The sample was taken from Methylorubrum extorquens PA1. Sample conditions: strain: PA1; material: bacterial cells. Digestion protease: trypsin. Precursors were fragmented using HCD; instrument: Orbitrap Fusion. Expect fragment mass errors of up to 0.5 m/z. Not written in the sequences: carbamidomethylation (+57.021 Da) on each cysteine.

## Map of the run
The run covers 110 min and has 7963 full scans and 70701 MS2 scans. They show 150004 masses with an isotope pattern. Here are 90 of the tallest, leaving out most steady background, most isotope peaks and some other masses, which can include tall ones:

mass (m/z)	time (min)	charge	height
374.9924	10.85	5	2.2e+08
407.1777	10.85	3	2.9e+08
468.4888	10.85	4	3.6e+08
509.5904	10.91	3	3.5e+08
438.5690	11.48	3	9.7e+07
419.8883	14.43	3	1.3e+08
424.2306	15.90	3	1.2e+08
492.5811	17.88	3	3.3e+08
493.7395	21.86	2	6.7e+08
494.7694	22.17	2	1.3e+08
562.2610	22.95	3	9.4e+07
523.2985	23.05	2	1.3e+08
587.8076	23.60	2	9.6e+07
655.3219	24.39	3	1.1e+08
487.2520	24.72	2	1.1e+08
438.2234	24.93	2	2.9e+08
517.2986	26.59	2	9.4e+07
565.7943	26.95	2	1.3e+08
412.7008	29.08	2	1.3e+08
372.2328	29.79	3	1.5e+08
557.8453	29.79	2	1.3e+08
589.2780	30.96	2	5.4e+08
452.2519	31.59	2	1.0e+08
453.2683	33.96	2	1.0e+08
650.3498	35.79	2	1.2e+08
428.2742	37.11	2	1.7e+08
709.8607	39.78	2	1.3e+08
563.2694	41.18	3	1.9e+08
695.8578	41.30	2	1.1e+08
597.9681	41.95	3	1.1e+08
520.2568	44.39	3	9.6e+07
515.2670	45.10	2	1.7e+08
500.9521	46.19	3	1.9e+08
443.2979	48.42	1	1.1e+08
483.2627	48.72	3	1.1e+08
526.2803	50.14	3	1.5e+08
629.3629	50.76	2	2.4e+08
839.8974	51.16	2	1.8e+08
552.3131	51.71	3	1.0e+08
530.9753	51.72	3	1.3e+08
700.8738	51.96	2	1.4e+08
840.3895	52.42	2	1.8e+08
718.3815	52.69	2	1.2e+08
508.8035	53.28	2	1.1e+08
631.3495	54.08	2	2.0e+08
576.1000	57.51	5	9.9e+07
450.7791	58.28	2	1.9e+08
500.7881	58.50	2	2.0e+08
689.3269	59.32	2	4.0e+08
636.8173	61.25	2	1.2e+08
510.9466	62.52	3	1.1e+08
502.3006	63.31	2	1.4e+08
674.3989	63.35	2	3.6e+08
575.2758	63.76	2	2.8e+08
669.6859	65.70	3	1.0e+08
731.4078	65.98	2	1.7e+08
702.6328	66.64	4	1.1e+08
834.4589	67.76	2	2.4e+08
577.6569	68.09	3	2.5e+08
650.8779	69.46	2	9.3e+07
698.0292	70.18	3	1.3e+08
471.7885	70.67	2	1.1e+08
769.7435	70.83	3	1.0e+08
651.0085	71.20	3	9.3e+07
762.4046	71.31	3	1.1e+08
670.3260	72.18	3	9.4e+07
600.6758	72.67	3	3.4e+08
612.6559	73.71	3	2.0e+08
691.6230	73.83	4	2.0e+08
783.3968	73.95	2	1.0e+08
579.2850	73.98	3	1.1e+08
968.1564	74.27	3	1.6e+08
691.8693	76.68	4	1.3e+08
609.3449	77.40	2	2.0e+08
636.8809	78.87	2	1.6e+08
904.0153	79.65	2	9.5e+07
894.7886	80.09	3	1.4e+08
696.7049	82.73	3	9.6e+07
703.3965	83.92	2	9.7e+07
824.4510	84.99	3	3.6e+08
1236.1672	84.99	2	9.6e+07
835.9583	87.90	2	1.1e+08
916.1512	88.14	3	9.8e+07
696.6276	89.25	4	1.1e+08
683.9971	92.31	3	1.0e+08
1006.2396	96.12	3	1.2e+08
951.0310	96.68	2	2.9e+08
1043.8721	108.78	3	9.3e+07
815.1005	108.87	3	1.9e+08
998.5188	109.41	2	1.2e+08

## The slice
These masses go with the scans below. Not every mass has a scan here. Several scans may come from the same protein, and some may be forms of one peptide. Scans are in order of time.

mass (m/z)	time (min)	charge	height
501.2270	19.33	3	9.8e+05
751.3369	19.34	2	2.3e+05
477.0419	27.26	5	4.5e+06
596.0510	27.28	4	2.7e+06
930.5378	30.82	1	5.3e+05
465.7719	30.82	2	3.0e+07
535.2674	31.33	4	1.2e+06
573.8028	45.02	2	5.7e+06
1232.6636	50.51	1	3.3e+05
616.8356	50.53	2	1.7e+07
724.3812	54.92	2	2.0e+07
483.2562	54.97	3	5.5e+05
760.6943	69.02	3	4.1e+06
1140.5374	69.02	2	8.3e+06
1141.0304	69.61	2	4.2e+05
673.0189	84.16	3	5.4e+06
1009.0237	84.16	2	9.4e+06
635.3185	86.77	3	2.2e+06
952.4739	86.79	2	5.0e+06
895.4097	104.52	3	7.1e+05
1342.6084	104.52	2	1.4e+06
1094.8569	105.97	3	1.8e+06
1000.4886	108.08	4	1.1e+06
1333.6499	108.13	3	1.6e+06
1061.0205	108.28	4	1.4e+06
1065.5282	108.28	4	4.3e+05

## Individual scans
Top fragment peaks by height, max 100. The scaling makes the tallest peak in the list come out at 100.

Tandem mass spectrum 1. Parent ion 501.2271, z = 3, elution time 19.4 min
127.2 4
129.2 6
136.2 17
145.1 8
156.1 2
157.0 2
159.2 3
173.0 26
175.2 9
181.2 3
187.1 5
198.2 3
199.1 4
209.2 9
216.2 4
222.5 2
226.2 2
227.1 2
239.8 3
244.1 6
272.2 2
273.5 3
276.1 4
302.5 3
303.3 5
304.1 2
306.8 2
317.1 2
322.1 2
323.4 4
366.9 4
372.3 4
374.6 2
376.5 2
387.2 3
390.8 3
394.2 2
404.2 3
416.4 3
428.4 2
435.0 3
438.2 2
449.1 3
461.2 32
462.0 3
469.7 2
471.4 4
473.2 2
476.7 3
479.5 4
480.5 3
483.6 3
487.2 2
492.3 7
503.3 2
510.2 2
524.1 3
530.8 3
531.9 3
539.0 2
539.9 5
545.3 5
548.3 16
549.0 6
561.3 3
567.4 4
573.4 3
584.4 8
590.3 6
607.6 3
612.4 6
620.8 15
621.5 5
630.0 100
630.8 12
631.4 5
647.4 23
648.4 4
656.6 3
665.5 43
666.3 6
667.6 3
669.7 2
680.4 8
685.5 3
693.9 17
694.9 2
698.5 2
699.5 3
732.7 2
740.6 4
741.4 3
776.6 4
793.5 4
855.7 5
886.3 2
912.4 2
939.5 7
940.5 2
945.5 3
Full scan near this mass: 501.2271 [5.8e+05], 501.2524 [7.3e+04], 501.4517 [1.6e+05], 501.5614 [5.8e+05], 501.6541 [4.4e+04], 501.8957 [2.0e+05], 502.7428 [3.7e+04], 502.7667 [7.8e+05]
What it could be:
1) DGAYRYEGEGQTR, probability 99%
Annotation:
immonium Y 136.2
a2 145.1
b2 173.0
y1 175.2
b3-H2O 226.2
b3 244.1
y2 276.1
y3 404.2
y4 461.2
y9++ 548.3
y5 590.3
y10-H2O++ 620.8
y10++ 630.0
y6 647.4
y6 13C 648.4
y11++ 665.5
y12++ 693.9
b8 912.4
y8 939.5
y8 13C 940.5

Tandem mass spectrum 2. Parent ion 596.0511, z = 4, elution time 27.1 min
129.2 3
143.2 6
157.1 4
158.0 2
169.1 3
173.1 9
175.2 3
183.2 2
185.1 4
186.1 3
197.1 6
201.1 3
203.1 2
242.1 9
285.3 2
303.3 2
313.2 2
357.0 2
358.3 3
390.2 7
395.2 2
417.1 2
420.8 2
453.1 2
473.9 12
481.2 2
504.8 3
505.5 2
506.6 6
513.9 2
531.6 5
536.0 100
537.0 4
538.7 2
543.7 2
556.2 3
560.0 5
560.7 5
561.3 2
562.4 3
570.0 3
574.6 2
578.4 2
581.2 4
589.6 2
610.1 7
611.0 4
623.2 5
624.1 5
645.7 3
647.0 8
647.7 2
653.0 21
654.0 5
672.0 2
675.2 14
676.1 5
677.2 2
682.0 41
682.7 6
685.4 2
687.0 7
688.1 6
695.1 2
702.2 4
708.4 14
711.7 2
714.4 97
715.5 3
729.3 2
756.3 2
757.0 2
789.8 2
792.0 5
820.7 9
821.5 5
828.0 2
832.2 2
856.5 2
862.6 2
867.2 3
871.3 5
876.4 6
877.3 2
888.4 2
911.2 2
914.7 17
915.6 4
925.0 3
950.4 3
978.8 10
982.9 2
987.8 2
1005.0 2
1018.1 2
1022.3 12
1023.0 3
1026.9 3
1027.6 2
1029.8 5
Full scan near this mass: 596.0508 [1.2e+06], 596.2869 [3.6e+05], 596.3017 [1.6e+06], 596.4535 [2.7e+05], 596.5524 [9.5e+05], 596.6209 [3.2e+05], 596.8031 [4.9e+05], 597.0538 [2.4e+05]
What it could be:
1) AAVPSGASTGAHEAVELRDGDKSR, probability 99%
Annotation:
b2 143.2
y1 175.2
b3 242.1
y3 390.2
y8++ 473.9
y5 562.4
y19-H2O+++ or y19-NH3+++ 647.0
y19+++ 653.0
y20+++ 682.0
y21-H2O+++ or y21-NH3+++ 708.4
y21+++ or a9 714.4
y14++ 792.0
y15++ 820.7
y17++ 914.7
y19++ 978.8
y20++ 1022.3

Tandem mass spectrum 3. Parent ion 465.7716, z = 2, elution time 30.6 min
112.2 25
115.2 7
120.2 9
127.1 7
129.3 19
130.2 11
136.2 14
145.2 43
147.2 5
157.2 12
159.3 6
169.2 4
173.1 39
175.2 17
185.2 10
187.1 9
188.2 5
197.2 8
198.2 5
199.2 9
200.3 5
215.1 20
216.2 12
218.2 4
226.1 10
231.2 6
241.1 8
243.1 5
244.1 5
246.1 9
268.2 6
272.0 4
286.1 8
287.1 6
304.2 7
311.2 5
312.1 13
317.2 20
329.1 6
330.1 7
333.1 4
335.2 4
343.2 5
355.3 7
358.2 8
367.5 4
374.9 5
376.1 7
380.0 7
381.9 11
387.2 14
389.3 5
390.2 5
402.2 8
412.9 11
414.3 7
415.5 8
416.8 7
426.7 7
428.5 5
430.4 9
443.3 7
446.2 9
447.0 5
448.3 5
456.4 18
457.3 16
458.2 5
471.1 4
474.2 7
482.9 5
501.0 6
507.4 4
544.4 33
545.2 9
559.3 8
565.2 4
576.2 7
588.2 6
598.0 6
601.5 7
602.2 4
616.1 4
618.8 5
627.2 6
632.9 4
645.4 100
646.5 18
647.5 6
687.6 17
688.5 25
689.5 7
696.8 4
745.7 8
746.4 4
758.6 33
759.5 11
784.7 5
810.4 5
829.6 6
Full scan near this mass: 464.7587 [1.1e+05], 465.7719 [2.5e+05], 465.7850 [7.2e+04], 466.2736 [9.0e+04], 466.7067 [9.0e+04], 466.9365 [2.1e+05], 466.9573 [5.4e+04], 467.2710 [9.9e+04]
What it could be:
1) TAITNIAAR, probability 99%
Annotation:
a2 145.2
y1-H2O 157.2
b2 173.1
y1 175.2
y2 246.1
b3-H2O 268.2
b3 286.1
y3 317.2
b4 387.2
y8++ 415.5
y4 430.4
y5 544.4
y5 13C 545.2
y6 645.4
y6 13C 646.5
y7 758.6
y7 13C 759.5

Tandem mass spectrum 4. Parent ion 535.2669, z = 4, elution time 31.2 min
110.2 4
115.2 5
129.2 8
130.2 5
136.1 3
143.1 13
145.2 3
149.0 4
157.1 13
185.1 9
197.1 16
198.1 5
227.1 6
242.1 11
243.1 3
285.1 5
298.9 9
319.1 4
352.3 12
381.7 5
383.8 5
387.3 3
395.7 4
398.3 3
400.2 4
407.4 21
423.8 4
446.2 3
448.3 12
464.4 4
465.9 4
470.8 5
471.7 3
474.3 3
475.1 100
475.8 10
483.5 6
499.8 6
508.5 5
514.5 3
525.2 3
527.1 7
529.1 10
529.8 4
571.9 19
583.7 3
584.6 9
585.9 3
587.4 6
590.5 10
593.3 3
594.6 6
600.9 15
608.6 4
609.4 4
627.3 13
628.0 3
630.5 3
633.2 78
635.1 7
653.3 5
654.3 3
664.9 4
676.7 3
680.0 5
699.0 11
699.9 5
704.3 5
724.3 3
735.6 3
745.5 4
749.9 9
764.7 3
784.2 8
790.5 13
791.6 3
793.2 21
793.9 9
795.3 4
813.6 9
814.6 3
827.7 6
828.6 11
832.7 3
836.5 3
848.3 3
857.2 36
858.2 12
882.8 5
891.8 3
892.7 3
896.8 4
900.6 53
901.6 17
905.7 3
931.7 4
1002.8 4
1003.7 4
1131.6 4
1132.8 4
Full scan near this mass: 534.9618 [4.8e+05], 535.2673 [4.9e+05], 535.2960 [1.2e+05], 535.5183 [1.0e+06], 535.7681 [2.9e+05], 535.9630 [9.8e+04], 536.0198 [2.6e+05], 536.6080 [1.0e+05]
Against scan 2, the neutral mass is about 243.14 Da lighter. Shared peaks include scan 2's b2 and b3. Moved by the same mass, divided by the ion's charge: scan 2's y5 to 319.1 (y3 here), y8++ to 352.3 (y6++ here), y15++ to 699.0 (y13++ here), y17++ to 793.2 (y15++ here), y19++ to 857.2 (y17++ here).
What it could be:
1) AAVPSGASTGAHEAVELRDGDK, probability 99%
Annotation:
y1-H2O 129.2
b2 143.1
b3 242.1
y3 319.1
y6++ 352.3
y15+++ 529.1
y17+++ 571.9
y5 590.5
y18+++ 600.9
y19+++ 633.2
y13++ 699.0
b9-H2O 724.3
y15++ 793.2
y16++ 828.6
y17++ 857.2
y18++ 900.6
y10 1131.6

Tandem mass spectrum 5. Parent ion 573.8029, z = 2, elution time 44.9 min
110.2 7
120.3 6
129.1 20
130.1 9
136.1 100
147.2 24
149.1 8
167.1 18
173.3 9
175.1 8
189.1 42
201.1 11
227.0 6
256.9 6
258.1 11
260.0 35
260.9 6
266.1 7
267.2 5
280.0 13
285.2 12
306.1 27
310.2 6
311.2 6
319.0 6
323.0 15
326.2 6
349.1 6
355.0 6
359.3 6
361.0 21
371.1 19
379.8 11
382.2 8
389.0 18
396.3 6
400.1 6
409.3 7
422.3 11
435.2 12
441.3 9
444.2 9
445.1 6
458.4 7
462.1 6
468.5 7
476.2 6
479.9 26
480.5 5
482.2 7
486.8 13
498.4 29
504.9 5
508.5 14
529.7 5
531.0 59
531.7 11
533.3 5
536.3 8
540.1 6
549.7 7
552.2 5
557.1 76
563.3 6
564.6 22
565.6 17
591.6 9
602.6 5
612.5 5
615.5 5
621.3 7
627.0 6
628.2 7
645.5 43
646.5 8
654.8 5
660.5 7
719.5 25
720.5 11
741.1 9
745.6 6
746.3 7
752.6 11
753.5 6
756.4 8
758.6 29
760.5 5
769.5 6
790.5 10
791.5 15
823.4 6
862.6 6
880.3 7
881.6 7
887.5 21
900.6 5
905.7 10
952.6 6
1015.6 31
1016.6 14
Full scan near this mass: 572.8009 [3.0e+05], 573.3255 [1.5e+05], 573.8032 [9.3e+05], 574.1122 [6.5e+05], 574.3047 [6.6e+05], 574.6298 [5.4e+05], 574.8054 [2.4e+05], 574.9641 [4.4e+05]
What it could be:
1) MGAEIFHTLK, probability 99%
Annotation:
immonium H 110.2
immonium F 120.3
y1-H2O 129.1
y1 147.2
b2 189.1
b3 or y2 260.0
b4-H2O 371.1
y6++ 379.8
b4 389.0
y7++ or b8++ 444.2
y8++ 479.9
y4 498.4
y9++ 508.5
y5 645.5
y5 13C 646.5
y6 758.6
y7 or b8 887.5
y9 1015.6
y9 13C 1016.6

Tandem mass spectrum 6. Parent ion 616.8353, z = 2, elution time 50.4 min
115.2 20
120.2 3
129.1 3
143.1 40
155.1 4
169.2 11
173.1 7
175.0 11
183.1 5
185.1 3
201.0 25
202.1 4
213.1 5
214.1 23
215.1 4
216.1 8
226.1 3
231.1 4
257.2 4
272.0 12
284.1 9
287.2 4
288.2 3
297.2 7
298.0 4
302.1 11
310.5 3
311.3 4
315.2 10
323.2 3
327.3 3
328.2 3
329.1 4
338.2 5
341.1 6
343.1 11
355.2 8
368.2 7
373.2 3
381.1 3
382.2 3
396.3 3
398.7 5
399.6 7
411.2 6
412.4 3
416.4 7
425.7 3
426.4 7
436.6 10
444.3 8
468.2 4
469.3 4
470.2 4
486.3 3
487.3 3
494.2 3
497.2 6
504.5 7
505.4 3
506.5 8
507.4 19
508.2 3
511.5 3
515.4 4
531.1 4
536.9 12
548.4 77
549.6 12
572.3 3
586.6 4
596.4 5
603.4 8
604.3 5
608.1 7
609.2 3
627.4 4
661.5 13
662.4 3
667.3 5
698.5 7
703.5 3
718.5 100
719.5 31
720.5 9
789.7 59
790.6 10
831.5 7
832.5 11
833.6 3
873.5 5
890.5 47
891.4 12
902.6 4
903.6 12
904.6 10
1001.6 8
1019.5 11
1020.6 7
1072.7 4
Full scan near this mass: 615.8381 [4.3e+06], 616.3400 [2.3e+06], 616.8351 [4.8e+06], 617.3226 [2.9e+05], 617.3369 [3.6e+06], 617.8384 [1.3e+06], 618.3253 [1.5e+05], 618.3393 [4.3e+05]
What it could be:
1) AAAETAGLPLYR, probability 99%
Annotation:
a2 115.2
b2 143.1
y1 175.0
b3 214.1
a4 315.2
y2 338.2
b4 343.1
b5-H2O 426.4
b5 444.3
b6-H2O 497.2
y10-H2O++ 536.9
y4 548.4
y4 13C 549.6
b7 572.3
y5 661.5
y5 13C 662.4
b8-H2O 667.3
y6 718.5
y6 13C 719.5
y7 789.7
y7 13C 790.6
y8-NH3 873.5
y8 890.5
y8 13C 891.4
y9-H2O 1001.6
y9 1019.5
y9 13C 1020.6

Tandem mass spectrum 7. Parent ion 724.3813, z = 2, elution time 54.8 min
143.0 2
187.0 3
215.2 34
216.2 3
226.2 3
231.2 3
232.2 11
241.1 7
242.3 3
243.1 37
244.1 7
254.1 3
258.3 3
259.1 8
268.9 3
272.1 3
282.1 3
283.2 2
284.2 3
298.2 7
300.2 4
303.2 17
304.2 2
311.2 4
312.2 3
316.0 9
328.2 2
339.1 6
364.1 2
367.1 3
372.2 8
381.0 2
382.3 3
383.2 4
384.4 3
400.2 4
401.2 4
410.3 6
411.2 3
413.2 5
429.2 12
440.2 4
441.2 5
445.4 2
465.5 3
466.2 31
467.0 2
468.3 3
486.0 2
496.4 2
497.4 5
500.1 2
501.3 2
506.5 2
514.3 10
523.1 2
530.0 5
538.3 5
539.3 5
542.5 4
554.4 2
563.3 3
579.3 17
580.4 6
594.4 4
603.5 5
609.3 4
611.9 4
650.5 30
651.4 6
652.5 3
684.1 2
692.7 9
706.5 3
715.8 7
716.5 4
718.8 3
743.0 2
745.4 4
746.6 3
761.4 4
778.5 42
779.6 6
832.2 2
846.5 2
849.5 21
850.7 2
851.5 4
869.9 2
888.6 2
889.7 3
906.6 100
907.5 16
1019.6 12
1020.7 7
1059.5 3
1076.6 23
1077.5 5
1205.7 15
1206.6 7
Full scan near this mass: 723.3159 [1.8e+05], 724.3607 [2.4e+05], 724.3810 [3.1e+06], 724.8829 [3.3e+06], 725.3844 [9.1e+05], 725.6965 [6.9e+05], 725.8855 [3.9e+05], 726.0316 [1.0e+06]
What it could be:
1) IEEGLGAQALYAGR, probability 99%
Annotation:
a2 215.2
y2 232.2
b2 243.1
y3 303.2
b3 372.2
b4 429.2
y4 466.2
y4 13C 467.0
a5 514.3
b5 542.5
y5 579.3
y5 13C 580.4
y6 650.5
y6 13C 651.4
y7-NH3 761.4
y7 778.5
y7 13C 779.6
y8 849.5
b9-H2O 851.5
y9 906.6
y9 13C 907.5
y10 1019.6
y10 13C 1020.7
y11 1076.6
y11 13C 1077.5
y12 1205.7
y12 13C 1206.6

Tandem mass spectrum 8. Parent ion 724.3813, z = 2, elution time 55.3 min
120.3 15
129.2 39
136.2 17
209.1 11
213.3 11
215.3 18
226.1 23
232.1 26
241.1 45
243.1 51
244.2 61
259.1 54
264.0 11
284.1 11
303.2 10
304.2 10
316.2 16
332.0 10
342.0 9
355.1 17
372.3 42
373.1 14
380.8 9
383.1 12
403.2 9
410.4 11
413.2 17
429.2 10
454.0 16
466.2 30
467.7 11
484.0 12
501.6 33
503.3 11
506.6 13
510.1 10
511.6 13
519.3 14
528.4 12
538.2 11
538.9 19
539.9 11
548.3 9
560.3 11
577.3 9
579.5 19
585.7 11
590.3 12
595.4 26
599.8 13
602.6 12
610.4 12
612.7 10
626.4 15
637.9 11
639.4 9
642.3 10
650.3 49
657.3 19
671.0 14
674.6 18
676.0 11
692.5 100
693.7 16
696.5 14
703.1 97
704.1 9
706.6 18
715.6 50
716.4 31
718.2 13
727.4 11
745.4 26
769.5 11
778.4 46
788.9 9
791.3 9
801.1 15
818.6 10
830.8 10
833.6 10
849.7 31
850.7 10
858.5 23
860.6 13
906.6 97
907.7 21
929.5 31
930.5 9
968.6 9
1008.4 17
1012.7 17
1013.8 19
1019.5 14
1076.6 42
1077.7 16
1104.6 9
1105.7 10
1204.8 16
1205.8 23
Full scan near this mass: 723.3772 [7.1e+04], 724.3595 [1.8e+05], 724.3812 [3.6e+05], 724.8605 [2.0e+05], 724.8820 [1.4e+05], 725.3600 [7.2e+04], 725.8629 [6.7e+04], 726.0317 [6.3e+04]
Same precursor as scan 7 and at about the same time. The peaks in common include that scan's y5, y6, y7, y8, y9, y10, y11 and y12.
What it could be:
1) IEEGLGAQALYAGR, probability 99%
Annotation:
immonium Y 136.2
y2 232.1
b2 243.1
y3 303.2
b3 372.3
b3 13C 373.1
b4 429.2
y9++ 454.0
y4 466.2
y11++ 538.9
y5 579.5
y6 650.3
parent-H2O++ 715.6
y7 778.4
y8 849.7
y8 13C 850.7
y9 906.6
y9 13C 907.7
y10 1019.5
y11 1076.6
y11 13C 1077.7
y12 1205.8

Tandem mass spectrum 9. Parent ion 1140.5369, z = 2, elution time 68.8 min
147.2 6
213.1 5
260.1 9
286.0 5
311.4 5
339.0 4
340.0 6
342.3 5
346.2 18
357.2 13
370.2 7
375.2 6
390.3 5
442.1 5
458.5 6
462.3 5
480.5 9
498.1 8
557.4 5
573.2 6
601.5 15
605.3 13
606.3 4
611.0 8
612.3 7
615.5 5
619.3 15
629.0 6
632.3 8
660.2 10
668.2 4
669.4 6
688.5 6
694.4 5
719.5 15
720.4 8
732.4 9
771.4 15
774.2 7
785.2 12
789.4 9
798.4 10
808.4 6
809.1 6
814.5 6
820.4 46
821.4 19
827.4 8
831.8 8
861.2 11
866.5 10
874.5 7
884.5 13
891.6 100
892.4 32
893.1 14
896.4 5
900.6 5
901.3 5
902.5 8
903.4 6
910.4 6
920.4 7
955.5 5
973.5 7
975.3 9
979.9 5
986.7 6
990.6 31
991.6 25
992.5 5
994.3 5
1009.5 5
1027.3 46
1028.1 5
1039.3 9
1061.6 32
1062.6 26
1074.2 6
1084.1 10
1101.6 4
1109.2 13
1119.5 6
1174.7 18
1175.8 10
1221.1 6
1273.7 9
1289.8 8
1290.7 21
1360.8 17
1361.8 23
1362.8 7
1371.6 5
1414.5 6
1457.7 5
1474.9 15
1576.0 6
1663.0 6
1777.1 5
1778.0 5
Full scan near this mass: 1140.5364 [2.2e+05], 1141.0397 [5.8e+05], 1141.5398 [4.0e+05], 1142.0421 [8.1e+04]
What it could be:
1) SGETEDSTIADLAVATNCGQIK, probability 99%
Annotation:
y1 147.2
b4-H2O 357.2
b4 375.2
y5 605.3
y5 13C 606.3
b6 619.3
b7-H2O 688.5
y6 719.5
y6 13C 720.4
b8-H2O 789.4
y7 820.4
y7 13C 821.4
y16++ 831.8
y8-NH3 874.5
y8 891.6
y8 13C 892.4
b9-H2O 902.5
b9 920.4
b10-H2O 973.5
y9 990.6
y10 1061.6
y10 13C 1062.6
y11 1174.7
y11 13C 1175.8
y12 1289.8
b13 1290.7
y13 1360.8
a14 1361.8
b14-H2O 1371.6
y17 1777.1
y17 13C 1778.0

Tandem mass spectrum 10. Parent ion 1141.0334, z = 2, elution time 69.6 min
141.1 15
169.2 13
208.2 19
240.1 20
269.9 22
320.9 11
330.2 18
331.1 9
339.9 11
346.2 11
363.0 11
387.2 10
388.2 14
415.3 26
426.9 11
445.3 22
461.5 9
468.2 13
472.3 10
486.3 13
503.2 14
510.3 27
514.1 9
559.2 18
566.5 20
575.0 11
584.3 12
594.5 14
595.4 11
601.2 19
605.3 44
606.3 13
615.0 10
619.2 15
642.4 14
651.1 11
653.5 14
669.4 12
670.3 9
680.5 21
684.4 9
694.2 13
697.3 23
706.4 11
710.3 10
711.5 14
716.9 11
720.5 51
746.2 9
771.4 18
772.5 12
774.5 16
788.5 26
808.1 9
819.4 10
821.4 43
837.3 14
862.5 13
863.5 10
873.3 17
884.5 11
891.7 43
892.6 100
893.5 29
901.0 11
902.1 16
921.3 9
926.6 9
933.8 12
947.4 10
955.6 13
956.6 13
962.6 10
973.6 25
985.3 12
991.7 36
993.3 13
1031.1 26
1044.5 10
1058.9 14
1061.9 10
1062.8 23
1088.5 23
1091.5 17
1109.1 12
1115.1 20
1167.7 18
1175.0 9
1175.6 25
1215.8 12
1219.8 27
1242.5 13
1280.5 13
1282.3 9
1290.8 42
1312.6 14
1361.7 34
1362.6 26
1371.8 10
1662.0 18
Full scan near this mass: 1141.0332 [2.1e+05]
What it could be:
1) SGETEDSTIADLAVATN[+0.9840]CGQIK, probability 99%
Annotation:
y3 388.2
y4 445.3
b5-H2O 486.3
b6-H2O 601.2
y5 605.3
y5 13C 606.3
b6 619.2
b7 706.4
y6 720.5
y15++ 788.5
y7 821.4
y8 892.6
y8 13C 893.5
b10-H2O or y9-H2O 973.6
y9 or b10 991.7
b11-H2O 1088.5
y11 1175.6
b12 1219.8
y12 1290.8
y13 1361.7
y13 13C 1362.6
b14-H2O 1371.8

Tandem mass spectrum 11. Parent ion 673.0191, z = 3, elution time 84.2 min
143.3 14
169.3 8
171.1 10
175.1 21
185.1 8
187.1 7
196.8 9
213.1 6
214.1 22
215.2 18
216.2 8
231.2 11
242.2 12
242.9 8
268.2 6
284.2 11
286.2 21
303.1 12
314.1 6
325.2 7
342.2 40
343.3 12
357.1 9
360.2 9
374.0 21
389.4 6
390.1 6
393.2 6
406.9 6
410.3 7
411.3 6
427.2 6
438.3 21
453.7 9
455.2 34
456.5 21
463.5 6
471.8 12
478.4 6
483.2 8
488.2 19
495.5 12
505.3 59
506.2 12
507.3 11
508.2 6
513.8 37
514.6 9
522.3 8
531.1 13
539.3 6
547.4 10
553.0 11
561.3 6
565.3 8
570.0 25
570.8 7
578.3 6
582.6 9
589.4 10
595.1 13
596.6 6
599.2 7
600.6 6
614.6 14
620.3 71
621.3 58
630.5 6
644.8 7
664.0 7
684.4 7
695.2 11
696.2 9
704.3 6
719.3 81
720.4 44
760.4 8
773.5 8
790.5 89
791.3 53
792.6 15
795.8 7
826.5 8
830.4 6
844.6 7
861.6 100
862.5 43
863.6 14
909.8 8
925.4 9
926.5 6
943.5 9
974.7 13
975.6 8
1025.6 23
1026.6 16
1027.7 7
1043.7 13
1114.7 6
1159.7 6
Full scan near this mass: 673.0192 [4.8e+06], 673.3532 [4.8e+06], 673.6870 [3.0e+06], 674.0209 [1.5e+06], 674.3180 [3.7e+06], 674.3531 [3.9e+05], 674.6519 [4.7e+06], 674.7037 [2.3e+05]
What it could be:
1) VNQIGSLTETLAAVDMAQR, probability 99%
Annotation:
y1 175.1
b2 214.1
y2 303.1
b3-NH3 325.2
b3 342.2
y6++ 360.2
a4 427.2
b4-NH3 438.3
b4 455.2
b9++ 471.8
y9++ or y4-NH3 488.2
y4 505.3
y4 13C 506.2
b10++ 522.3
b11-H2O++ 570.0
b6 599.2
b12++ 614.6
y5 620.3
a7 684.4
y6 719.3
y6 13C 720.4
y7 790.5
y7 13C 791.3
y8 861.6
y8 13C 862.5

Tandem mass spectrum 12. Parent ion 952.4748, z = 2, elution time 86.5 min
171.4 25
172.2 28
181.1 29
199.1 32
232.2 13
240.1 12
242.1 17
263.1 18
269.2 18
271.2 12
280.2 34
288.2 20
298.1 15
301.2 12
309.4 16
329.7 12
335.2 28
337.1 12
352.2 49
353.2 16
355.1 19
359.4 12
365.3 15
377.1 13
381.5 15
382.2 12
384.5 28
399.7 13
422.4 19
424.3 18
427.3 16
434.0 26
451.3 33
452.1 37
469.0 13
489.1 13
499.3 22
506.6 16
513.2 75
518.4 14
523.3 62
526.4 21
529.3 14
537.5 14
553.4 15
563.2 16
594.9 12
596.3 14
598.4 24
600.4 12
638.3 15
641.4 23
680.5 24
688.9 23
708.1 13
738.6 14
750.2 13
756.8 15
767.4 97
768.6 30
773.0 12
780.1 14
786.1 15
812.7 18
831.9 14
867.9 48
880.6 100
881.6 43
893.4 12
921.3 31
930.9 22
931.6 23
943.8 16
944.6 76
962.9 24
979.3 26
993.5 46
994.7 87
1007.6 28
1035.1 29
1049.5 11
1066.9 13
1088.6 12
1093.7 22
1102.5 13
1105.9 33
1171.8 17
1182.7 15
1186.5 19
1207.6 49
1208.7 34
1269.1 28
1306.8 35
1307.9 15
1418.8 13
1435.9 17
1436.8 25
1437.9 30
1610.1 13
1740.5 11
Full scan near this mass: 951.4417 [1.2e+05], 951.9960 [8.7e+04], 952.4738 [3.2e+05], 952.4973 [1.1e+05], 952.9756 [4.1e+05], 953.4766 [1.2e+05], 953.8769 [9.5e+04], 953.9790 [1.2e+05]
What it could be:
1) GNPTVEVDVLLEDGSFGR, probability 99%
Annotation:
b2 172.2
y2 232.2
b3 269.2
b4-H2O 352.2
b5-H2O 451.3
y5 523.3
b6 598.4
y6 638.3
b7-NH3 680.5
y7 767.4
y7 13C 768.6
y8 880.6
y8 13C 881.6
b9-H2O 893.4
y9 993.5
b10-NH3 1007.6
y11 1207.6
y11 13C 1208.7
y12 1306.8
y12 13C 1307.9
y13-NH3 1418.8
y13 1435.9

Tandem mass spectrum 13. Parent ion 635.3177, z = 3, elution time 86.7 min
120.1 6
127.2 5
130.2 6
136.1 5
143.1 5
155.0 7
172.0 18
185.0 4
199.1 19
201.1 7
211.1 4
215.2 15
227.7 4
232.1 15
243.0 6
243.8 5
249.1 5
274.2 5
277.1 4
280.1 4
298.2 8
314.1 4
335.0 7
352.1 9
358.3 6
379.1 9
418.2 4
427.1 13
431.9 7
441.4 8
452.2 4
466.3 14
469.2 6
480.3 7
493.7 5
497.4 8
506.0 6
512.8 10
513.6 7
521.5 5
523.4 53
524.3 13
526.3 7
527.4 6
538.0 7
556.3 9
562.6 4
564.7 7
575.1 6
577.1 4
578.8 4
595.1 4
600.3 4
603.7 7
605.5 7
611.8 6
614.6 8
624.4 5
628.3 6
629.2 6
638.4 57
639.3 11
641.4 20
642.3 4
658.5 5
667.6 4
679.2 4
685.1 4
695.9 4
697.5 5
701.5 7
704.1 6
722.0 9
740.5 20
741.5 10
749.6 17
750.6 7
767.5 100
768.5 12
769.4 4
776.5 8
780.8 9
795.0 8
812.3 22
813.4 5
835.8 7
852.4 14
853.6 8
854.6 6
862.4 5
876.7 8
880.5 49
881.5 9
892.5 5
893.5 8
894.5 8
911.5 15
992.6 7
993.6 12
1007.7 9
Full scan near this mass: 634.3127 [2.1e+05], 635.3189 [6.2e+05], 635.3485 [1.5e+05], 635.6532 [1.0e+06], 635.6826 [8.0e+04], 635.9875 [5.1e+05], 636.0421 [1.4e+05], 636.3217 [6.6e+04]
The same neutral mass as scan 12, in a different charge state and at about the same time. The peaks in common include that scan's b2, y2, y5, y6, y7, y8 and y9.
What it could be:
1) GNPTVEVDVLLEDGSFGR, probability 99%
Annotation:
immonium F 120.1
b2 172.0
y2-NH3 215.2
y2 232.1
b4-H2O 352.1
y3 379.1
y4 466.3
b5 469.2
b10++ 512.8
y5 523.4
y5 13C 524.3
y6 638.4
y6 13C 639.3
b7 697.5
y7 767.5
y7 13C 768.5
b8 812.3
b8 13C 813.4
y8 880.5
y8 13C 881.5
b9 911.5
y9 993.6

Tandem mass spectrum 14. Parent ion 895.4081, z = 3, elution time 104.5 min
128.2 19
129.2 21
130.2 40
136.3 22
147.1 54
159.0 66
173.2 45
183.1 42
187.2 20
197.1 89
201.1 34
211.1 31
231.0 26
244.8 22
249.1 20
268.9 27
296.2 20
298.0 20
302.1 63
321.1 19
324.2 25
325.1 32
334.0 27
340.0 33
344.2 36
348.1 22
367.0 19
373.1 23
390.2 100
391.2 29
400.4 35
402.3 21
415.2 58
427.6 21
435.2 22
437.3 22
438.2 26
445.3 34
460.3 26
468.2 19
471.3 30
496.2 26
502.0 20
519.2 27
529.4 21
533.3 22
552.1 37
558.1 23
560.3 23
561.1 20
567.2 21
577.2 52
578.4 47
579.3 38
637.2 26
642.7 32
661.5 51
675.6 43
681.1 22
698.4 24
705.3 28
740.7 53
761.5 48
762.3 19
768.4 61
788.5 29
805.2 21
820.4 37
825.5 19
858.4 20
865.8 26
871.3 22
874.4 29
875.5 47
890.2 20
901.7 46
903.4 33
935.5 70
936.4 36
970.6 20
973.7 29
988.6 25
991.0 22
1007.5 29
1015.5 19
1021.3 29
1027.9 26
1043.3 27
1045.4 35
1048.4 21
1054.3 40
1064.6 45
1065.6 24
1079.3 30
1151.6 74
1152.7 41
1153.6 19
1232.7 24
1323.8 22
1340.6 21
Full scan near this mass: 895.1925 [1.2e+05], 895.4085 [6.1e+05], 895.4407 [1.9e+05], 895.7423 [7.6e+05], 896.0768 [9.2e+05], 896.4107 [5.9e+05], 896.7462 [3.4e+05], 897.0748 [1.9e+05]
What it could be:
1) LTEAYPILSIEDGMSEDDWEGWK, probability 99%
Annotation:
y1-H2O 129.2
immonium Y 136.3
y1 147.1
immonium W 159.0
a2 187.2
b3 344.2
y3 390.2
y3 13C 391.2
b4 415.2
y4 519.2
b5-H2O 560.3
b6 675.6
y5 705.3
b7 788.5
y6 820.4
b16++ 875.5
b8 901.7
y7 935.5
y7 13C 936.4
b9-H2O 970.6
b9 988.6
y18++ 1054.3
y8 1064.6
y8 13C 1065.6
y9 1151.6
y9 13C 1152.7

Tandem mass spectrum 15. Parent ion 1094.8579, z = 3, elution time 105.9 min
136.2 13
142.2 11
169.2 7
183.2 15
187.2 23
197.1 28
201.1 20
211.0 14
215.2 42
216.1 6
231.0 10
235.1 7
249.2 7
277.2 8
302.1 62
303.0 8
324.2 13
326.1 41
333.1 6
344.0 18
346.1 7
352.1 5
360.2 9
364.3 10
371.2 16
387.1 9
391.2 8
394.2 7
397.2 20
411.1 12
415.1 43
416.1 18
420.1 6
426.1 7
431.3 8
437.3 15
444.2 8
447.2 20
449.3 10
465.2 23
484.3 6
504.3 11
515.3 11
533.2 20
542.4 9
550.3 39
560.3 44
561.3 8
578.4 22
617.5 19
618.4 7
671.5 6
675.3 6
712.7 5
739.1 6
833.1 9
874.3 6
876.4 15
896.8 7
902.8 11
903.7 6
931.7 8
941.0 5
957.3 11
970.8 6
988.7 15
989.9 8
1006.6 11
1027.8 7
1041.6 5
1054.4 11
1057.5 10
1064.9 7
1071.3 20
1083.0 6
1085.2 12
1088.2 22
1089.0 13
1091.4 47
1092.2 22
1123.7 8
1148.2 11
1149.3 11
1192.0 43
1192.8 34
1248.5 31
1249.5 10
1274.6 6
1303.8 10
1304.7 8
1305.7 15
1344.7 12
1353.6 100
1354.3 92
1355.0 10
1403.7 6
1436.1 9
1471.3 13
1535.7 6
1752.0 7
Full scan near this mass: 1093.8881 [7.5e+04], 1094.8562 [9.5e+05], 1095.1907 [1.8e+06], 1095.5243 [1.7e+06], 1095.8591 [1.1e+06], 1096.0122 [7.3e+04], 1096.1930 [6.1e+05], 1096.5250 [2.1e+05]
Compared with scan 14, the neutral mass is about 598.35 Da heavier. Shared peaks include scan 14's b3, b4 and b6. Moved by the same mass, divided by the ion's charge: scan 14's y5 to 1303.8 (y10 here), y18++ to 1353.6 (y23++ here).
What it could be:
1) LTEAYPILSIEDGMSEDDWEGWKLLTDR, probability 99%
Annotation:
immonium Y 136.2
a2 187.2
b2-H2O 197.1
b2 215.2
b3-H2O 326.1
b3 344.0
y3 391.2
b4-H2O 397.2
b4 415.1
y4 504.3
a5 550.3
b5-H2O 560.3
b5-H2O 13C 561.3
b5 578.4
y5 617.5
y5 13C 618.4
b6 675.3
y23+++ 902.8
y7 931.7
y15++ 941.0
y8 or b9 988.7
y27+++ 1057.5
y18++ 1091.4
y19++ or b20++ 1148.2
y20++ 1192.0
y21++ 1248.5
y10 1303.8
y23++ 1353.6

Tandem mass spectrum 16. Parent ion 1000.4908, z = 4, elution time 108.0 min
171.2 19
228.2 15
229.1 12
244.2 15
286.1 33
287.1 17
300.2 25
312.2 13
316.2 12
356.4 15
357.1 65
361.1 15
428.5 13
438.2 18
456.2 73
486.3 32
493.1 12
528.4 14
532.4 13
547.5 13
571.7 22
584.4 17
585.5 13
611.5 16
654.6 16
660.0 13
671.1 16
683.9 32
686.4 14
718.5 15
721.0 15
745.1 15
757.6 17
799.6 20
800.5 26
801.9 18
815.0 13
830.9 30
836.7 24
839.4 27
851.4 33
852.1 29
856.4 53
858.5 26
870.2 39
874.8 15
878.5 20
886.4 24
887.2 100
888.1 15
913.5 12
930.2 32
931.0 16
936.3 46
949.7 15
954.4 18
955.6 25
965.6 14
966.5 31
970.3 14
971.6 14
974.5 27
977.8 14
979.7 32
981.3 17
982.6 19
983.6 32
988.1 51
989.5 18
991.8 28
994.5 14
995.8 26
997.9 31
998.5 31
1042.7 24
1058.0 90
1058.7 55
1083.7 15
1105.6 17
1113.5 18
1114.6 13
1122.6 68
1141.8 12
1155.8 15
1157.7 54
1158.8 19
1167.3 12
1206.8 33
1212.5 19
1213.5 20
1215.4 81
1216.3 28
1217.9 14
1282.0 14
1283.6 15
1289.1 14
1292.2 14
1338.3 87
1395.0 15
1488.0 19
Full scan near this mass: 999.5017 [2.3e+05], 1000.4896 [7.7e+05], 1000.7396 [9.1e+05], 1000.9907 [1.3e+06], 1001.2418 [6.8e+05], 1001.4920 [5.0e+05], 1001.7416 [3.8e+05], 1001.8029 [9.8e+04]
What it could be:
1) AVDAVQSEILDAIGGMDAEDQVAVDEAMIALDGTPNKAR, probability 99%
Annotation:
b2 171.2
y2-H2O 228.2
b3 286.1
b4 357.1
b5-H2O 438.2
b5 456.2
y9++ 486.3
b6 584.4
y6 686.4
b8 800.5
y8 858.5
b9 913.5
y27+++ 930.2
y18++ 936.3
y9-NH3 954.4
y10 1042.7
y20++ 1058.0
y11 1155.8
y22++ 1157.7
b12 1212.5
y23++ 1215.4

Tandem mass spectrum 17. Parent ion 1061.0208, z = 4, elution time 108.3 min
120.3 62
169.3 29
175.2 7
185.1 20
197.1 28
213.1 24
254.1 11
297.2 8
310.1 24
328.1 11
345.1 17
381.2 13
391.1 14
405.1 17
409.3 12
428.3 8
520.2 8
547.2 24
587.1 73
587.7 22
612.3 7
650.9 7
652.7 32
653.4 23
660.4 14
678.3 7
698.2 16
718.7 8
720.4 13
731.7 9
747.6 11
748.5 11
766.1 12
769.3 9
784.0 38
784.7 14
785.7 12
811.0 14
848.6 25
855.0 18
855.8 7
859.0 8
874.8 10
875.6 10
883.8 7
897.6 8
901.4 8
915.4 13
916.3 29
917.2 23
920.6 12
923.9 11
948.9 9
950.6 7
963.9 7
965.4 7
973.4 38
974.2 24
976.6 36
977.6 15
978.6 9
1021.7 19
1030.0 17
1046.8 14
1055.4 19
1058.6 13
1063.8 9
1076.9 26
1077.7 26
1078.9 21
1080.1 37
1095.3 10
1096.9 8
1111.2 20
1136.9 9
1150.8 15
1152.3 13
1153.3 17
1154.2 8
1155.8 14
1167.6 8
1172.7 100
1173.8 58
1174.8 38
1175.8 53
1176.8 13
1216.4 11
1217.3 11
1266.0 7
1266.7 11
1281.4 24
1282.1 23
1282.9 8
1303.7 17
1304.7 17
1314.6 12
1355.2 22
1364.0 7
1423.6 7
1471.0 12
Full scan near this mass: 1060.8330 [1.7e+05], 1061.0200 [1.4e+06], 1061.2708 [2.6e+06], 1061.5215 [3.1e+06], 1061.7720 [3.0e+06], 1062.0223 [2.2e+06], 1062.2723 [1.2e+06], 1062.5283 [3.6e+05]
What it could be:
1) VLPVPMMNIVN[+0.9840]GGAHADNPIDFQEFMVMPVGATSLSDAVR, probability 60%
2) VLPVPMMN[+0.9840]IVNGGAHADNPIDFQEFMVMPVGATSLSDAVR, probability 15%
3) VLPVPMMNIVNGGAHADN[+0.9840]PIDFQEFMVMPVGATSLSDAVR, probability 15%
Positional isomers that this scan does not fully resolve.
Annotation, assuming the first:
immonium F 120.3
y1 175.2
a2 185.1
b2 213.1
b3 310.1
y3 345.1
b4 409.3
y5 547.2
y12++ 587.1
y13++ 652.7
y6 660.4
y7 747.6
y8 848.6
y9-H2O 901.4
b19++ 965.4
y27+++ 973.4
y10 976.6
y10 13C 977.6
b20++ 1021.7
y11-NH3 1058.6
y12 1172.7
y12 13C 1173.8
b12 1266.7
b24++ 1281.4
y13 1303.7
y13 13C 1304.7

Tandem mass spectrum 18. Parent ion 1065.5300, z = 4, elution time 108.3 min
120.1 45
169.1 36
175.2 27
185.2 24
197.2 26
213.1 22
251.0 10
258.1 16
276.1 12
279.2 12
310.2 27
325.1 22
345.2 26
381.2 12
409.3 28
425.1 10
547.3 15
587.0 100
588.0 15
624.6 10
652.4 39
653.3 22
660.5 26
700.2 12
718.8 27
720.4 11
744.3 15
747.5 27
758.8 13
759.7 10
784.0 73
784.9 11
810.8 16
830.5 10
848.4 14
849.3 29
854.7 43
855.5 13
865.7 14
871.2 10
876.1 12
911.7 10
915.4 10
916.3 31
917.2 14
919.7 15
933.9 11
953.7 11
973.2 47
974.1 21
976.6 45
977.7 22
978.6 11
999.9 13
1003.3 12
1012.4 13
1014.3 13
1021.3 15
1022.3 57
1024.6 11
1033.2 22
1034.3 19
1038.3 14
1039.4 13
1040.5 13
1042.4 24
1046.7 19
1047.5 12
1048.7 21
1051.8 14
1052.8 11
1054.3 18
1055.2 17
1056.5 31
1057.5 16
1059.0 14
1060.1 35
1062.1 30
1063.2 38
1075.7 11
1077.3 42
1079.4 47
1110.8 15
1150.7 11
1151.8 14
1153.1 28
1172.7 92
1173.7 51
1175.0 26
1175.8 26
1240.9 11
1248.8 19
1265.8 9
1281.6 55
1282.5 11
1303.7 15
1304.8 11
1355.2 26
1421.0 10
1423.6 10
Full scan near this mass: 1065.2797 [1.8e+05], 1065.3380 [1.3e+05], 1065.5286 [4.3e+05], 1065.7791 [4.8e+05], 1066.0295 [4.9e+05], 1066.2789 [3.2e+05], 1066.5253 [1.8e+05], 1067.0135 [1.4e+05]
What it could be:
1) VLPVPMMNIVNGGAHADNPIDFQEFM[+15.9949]VMPVGATSLSDAVR selected as M+3, probability 55%
2) VLPVPM[+15.9949]MNIVNGGAHADNPIDFQEFMVMPVGATSLSDAVR selected as M+3, probability 15%
3) VLPVPMMNIVN[+0.9840]GGAHADNPIDFQEFM[+15.9949]VMPVGATSLSDAVR selected as M+2, probability 10%
4) VLPVPMM[+15.9949]NIVNGGAHADNPIDFQEFMVMPVGATSLSDAVR selected as M+3, probability 5%
Annotation, assuming the first:
immonium F 120.1
y1 175.2
a2 185.2
b2 213.1
b3 310.2
y3 345.2
b4 409.3
y5 547.3
y12++ 587.0
y13++ 652.4
y6 660.5
y7 747.5
y8-H2O 830.5
y8 848.4
b18++ 916.3
y9 919.7
y10 976.6
y10 13C 977.7
b20++ 1021.3
y11 1075.7
y12 1172.7
y12 13C 1173.7
b12-NH3 1248.8
b12 1265.8
y13 1303.7

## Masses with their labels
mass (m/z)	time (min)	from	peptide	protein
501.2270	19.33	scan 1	DGAYRYEGEGQTR	eno
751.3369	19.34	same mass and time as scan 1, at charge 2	DGAYRYEGEGQTR	eno
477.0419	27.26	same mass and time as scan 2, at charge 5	AAVPSGASTGAHEAVELRDGDKSR	eno
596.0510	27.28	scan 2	AAVPSGASTGAHEAVELRDGDKSR	eno
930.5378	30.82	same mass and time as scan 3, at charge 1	TAITNIAAR	eno
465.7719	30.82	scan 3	TAITNIAAR	eno
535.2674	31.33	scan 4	AAVPSGASTGAHEAVELRDGDK	eno
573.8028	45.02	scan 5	MGAEIFHTLK	eno
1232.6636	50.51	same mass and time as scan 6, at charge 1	AAAETAGLPLYR	eno
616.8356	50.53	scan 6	AAAETAGLPLYR	eno
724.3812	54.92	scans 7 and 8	IEEGLGAQALYAGR	eno
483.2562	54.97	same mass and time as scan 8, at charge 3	IEEGLGAQALYAGR	eno
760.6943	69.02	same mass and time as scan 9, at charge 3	SGETEDSTIADLAVATNCGQIK	eno
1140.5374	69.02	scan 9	SGETEDSTIADLAVATNCGQIK	eno
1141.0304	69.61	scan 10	SGETEDSTIADLAVATN[+0.9840]CGQIK	eno
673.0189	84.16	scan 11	VNQIGSLTETLAAVDMAQR	eno
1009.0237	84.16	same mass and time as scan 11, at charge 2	VNQIGSLTETLAAVDMAQR	eno
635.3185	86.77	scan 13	GNPTVEVDVLLEDGSFGR	eno
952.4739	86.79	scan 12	GNPTVEVDVLLEDGSFGR	eno
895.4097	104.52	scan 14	LTEAYPILSIEDGMSEDDWEGWK	eno
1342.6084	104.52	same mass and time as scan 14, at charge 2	LTEAYPILSIEDGMSEDDWEGWK	eno
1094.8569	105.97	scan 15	LTEAYPILSIEDGMSEDDWEGWKLLTDR	eno
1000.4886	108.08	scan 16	AVDAVQSEILDAIGGMDAEDQVAVDEAMIALDGTPNKAR	eno
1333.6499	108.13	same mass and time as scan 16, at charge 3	AVDAVQSEILDAIGGMDAEDQVAVDEAMIALDGTPNKAR	eno
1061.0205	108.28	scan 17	VLPVPMMNIVN[+0.9840]GGAHADNPIDFQEFMVMPVGATSLSDAVR (site uncertain)	eno
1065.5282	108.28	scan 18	VLPVPMMNIVNGGAHADNPIDFQEFM[+15.9949]VMPVGATSLSDAVR selected as M+3 (modification uncertain)	eno

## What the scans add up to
- Scans 1, 2, 3, 4, 5, 6, 7, 8, 9, 10, 11, 12, 13, 14, 15, 16, 17 and 18: 14 peptides of Enolase (eno, A9W6G9, Methylorubrum extorquens). These scans cover residues 2-10, 17-58, 67-105, 121-132, 141-190, 251-263, 275-302, 338-356, 367-388 and 407-420 of its 429 residues.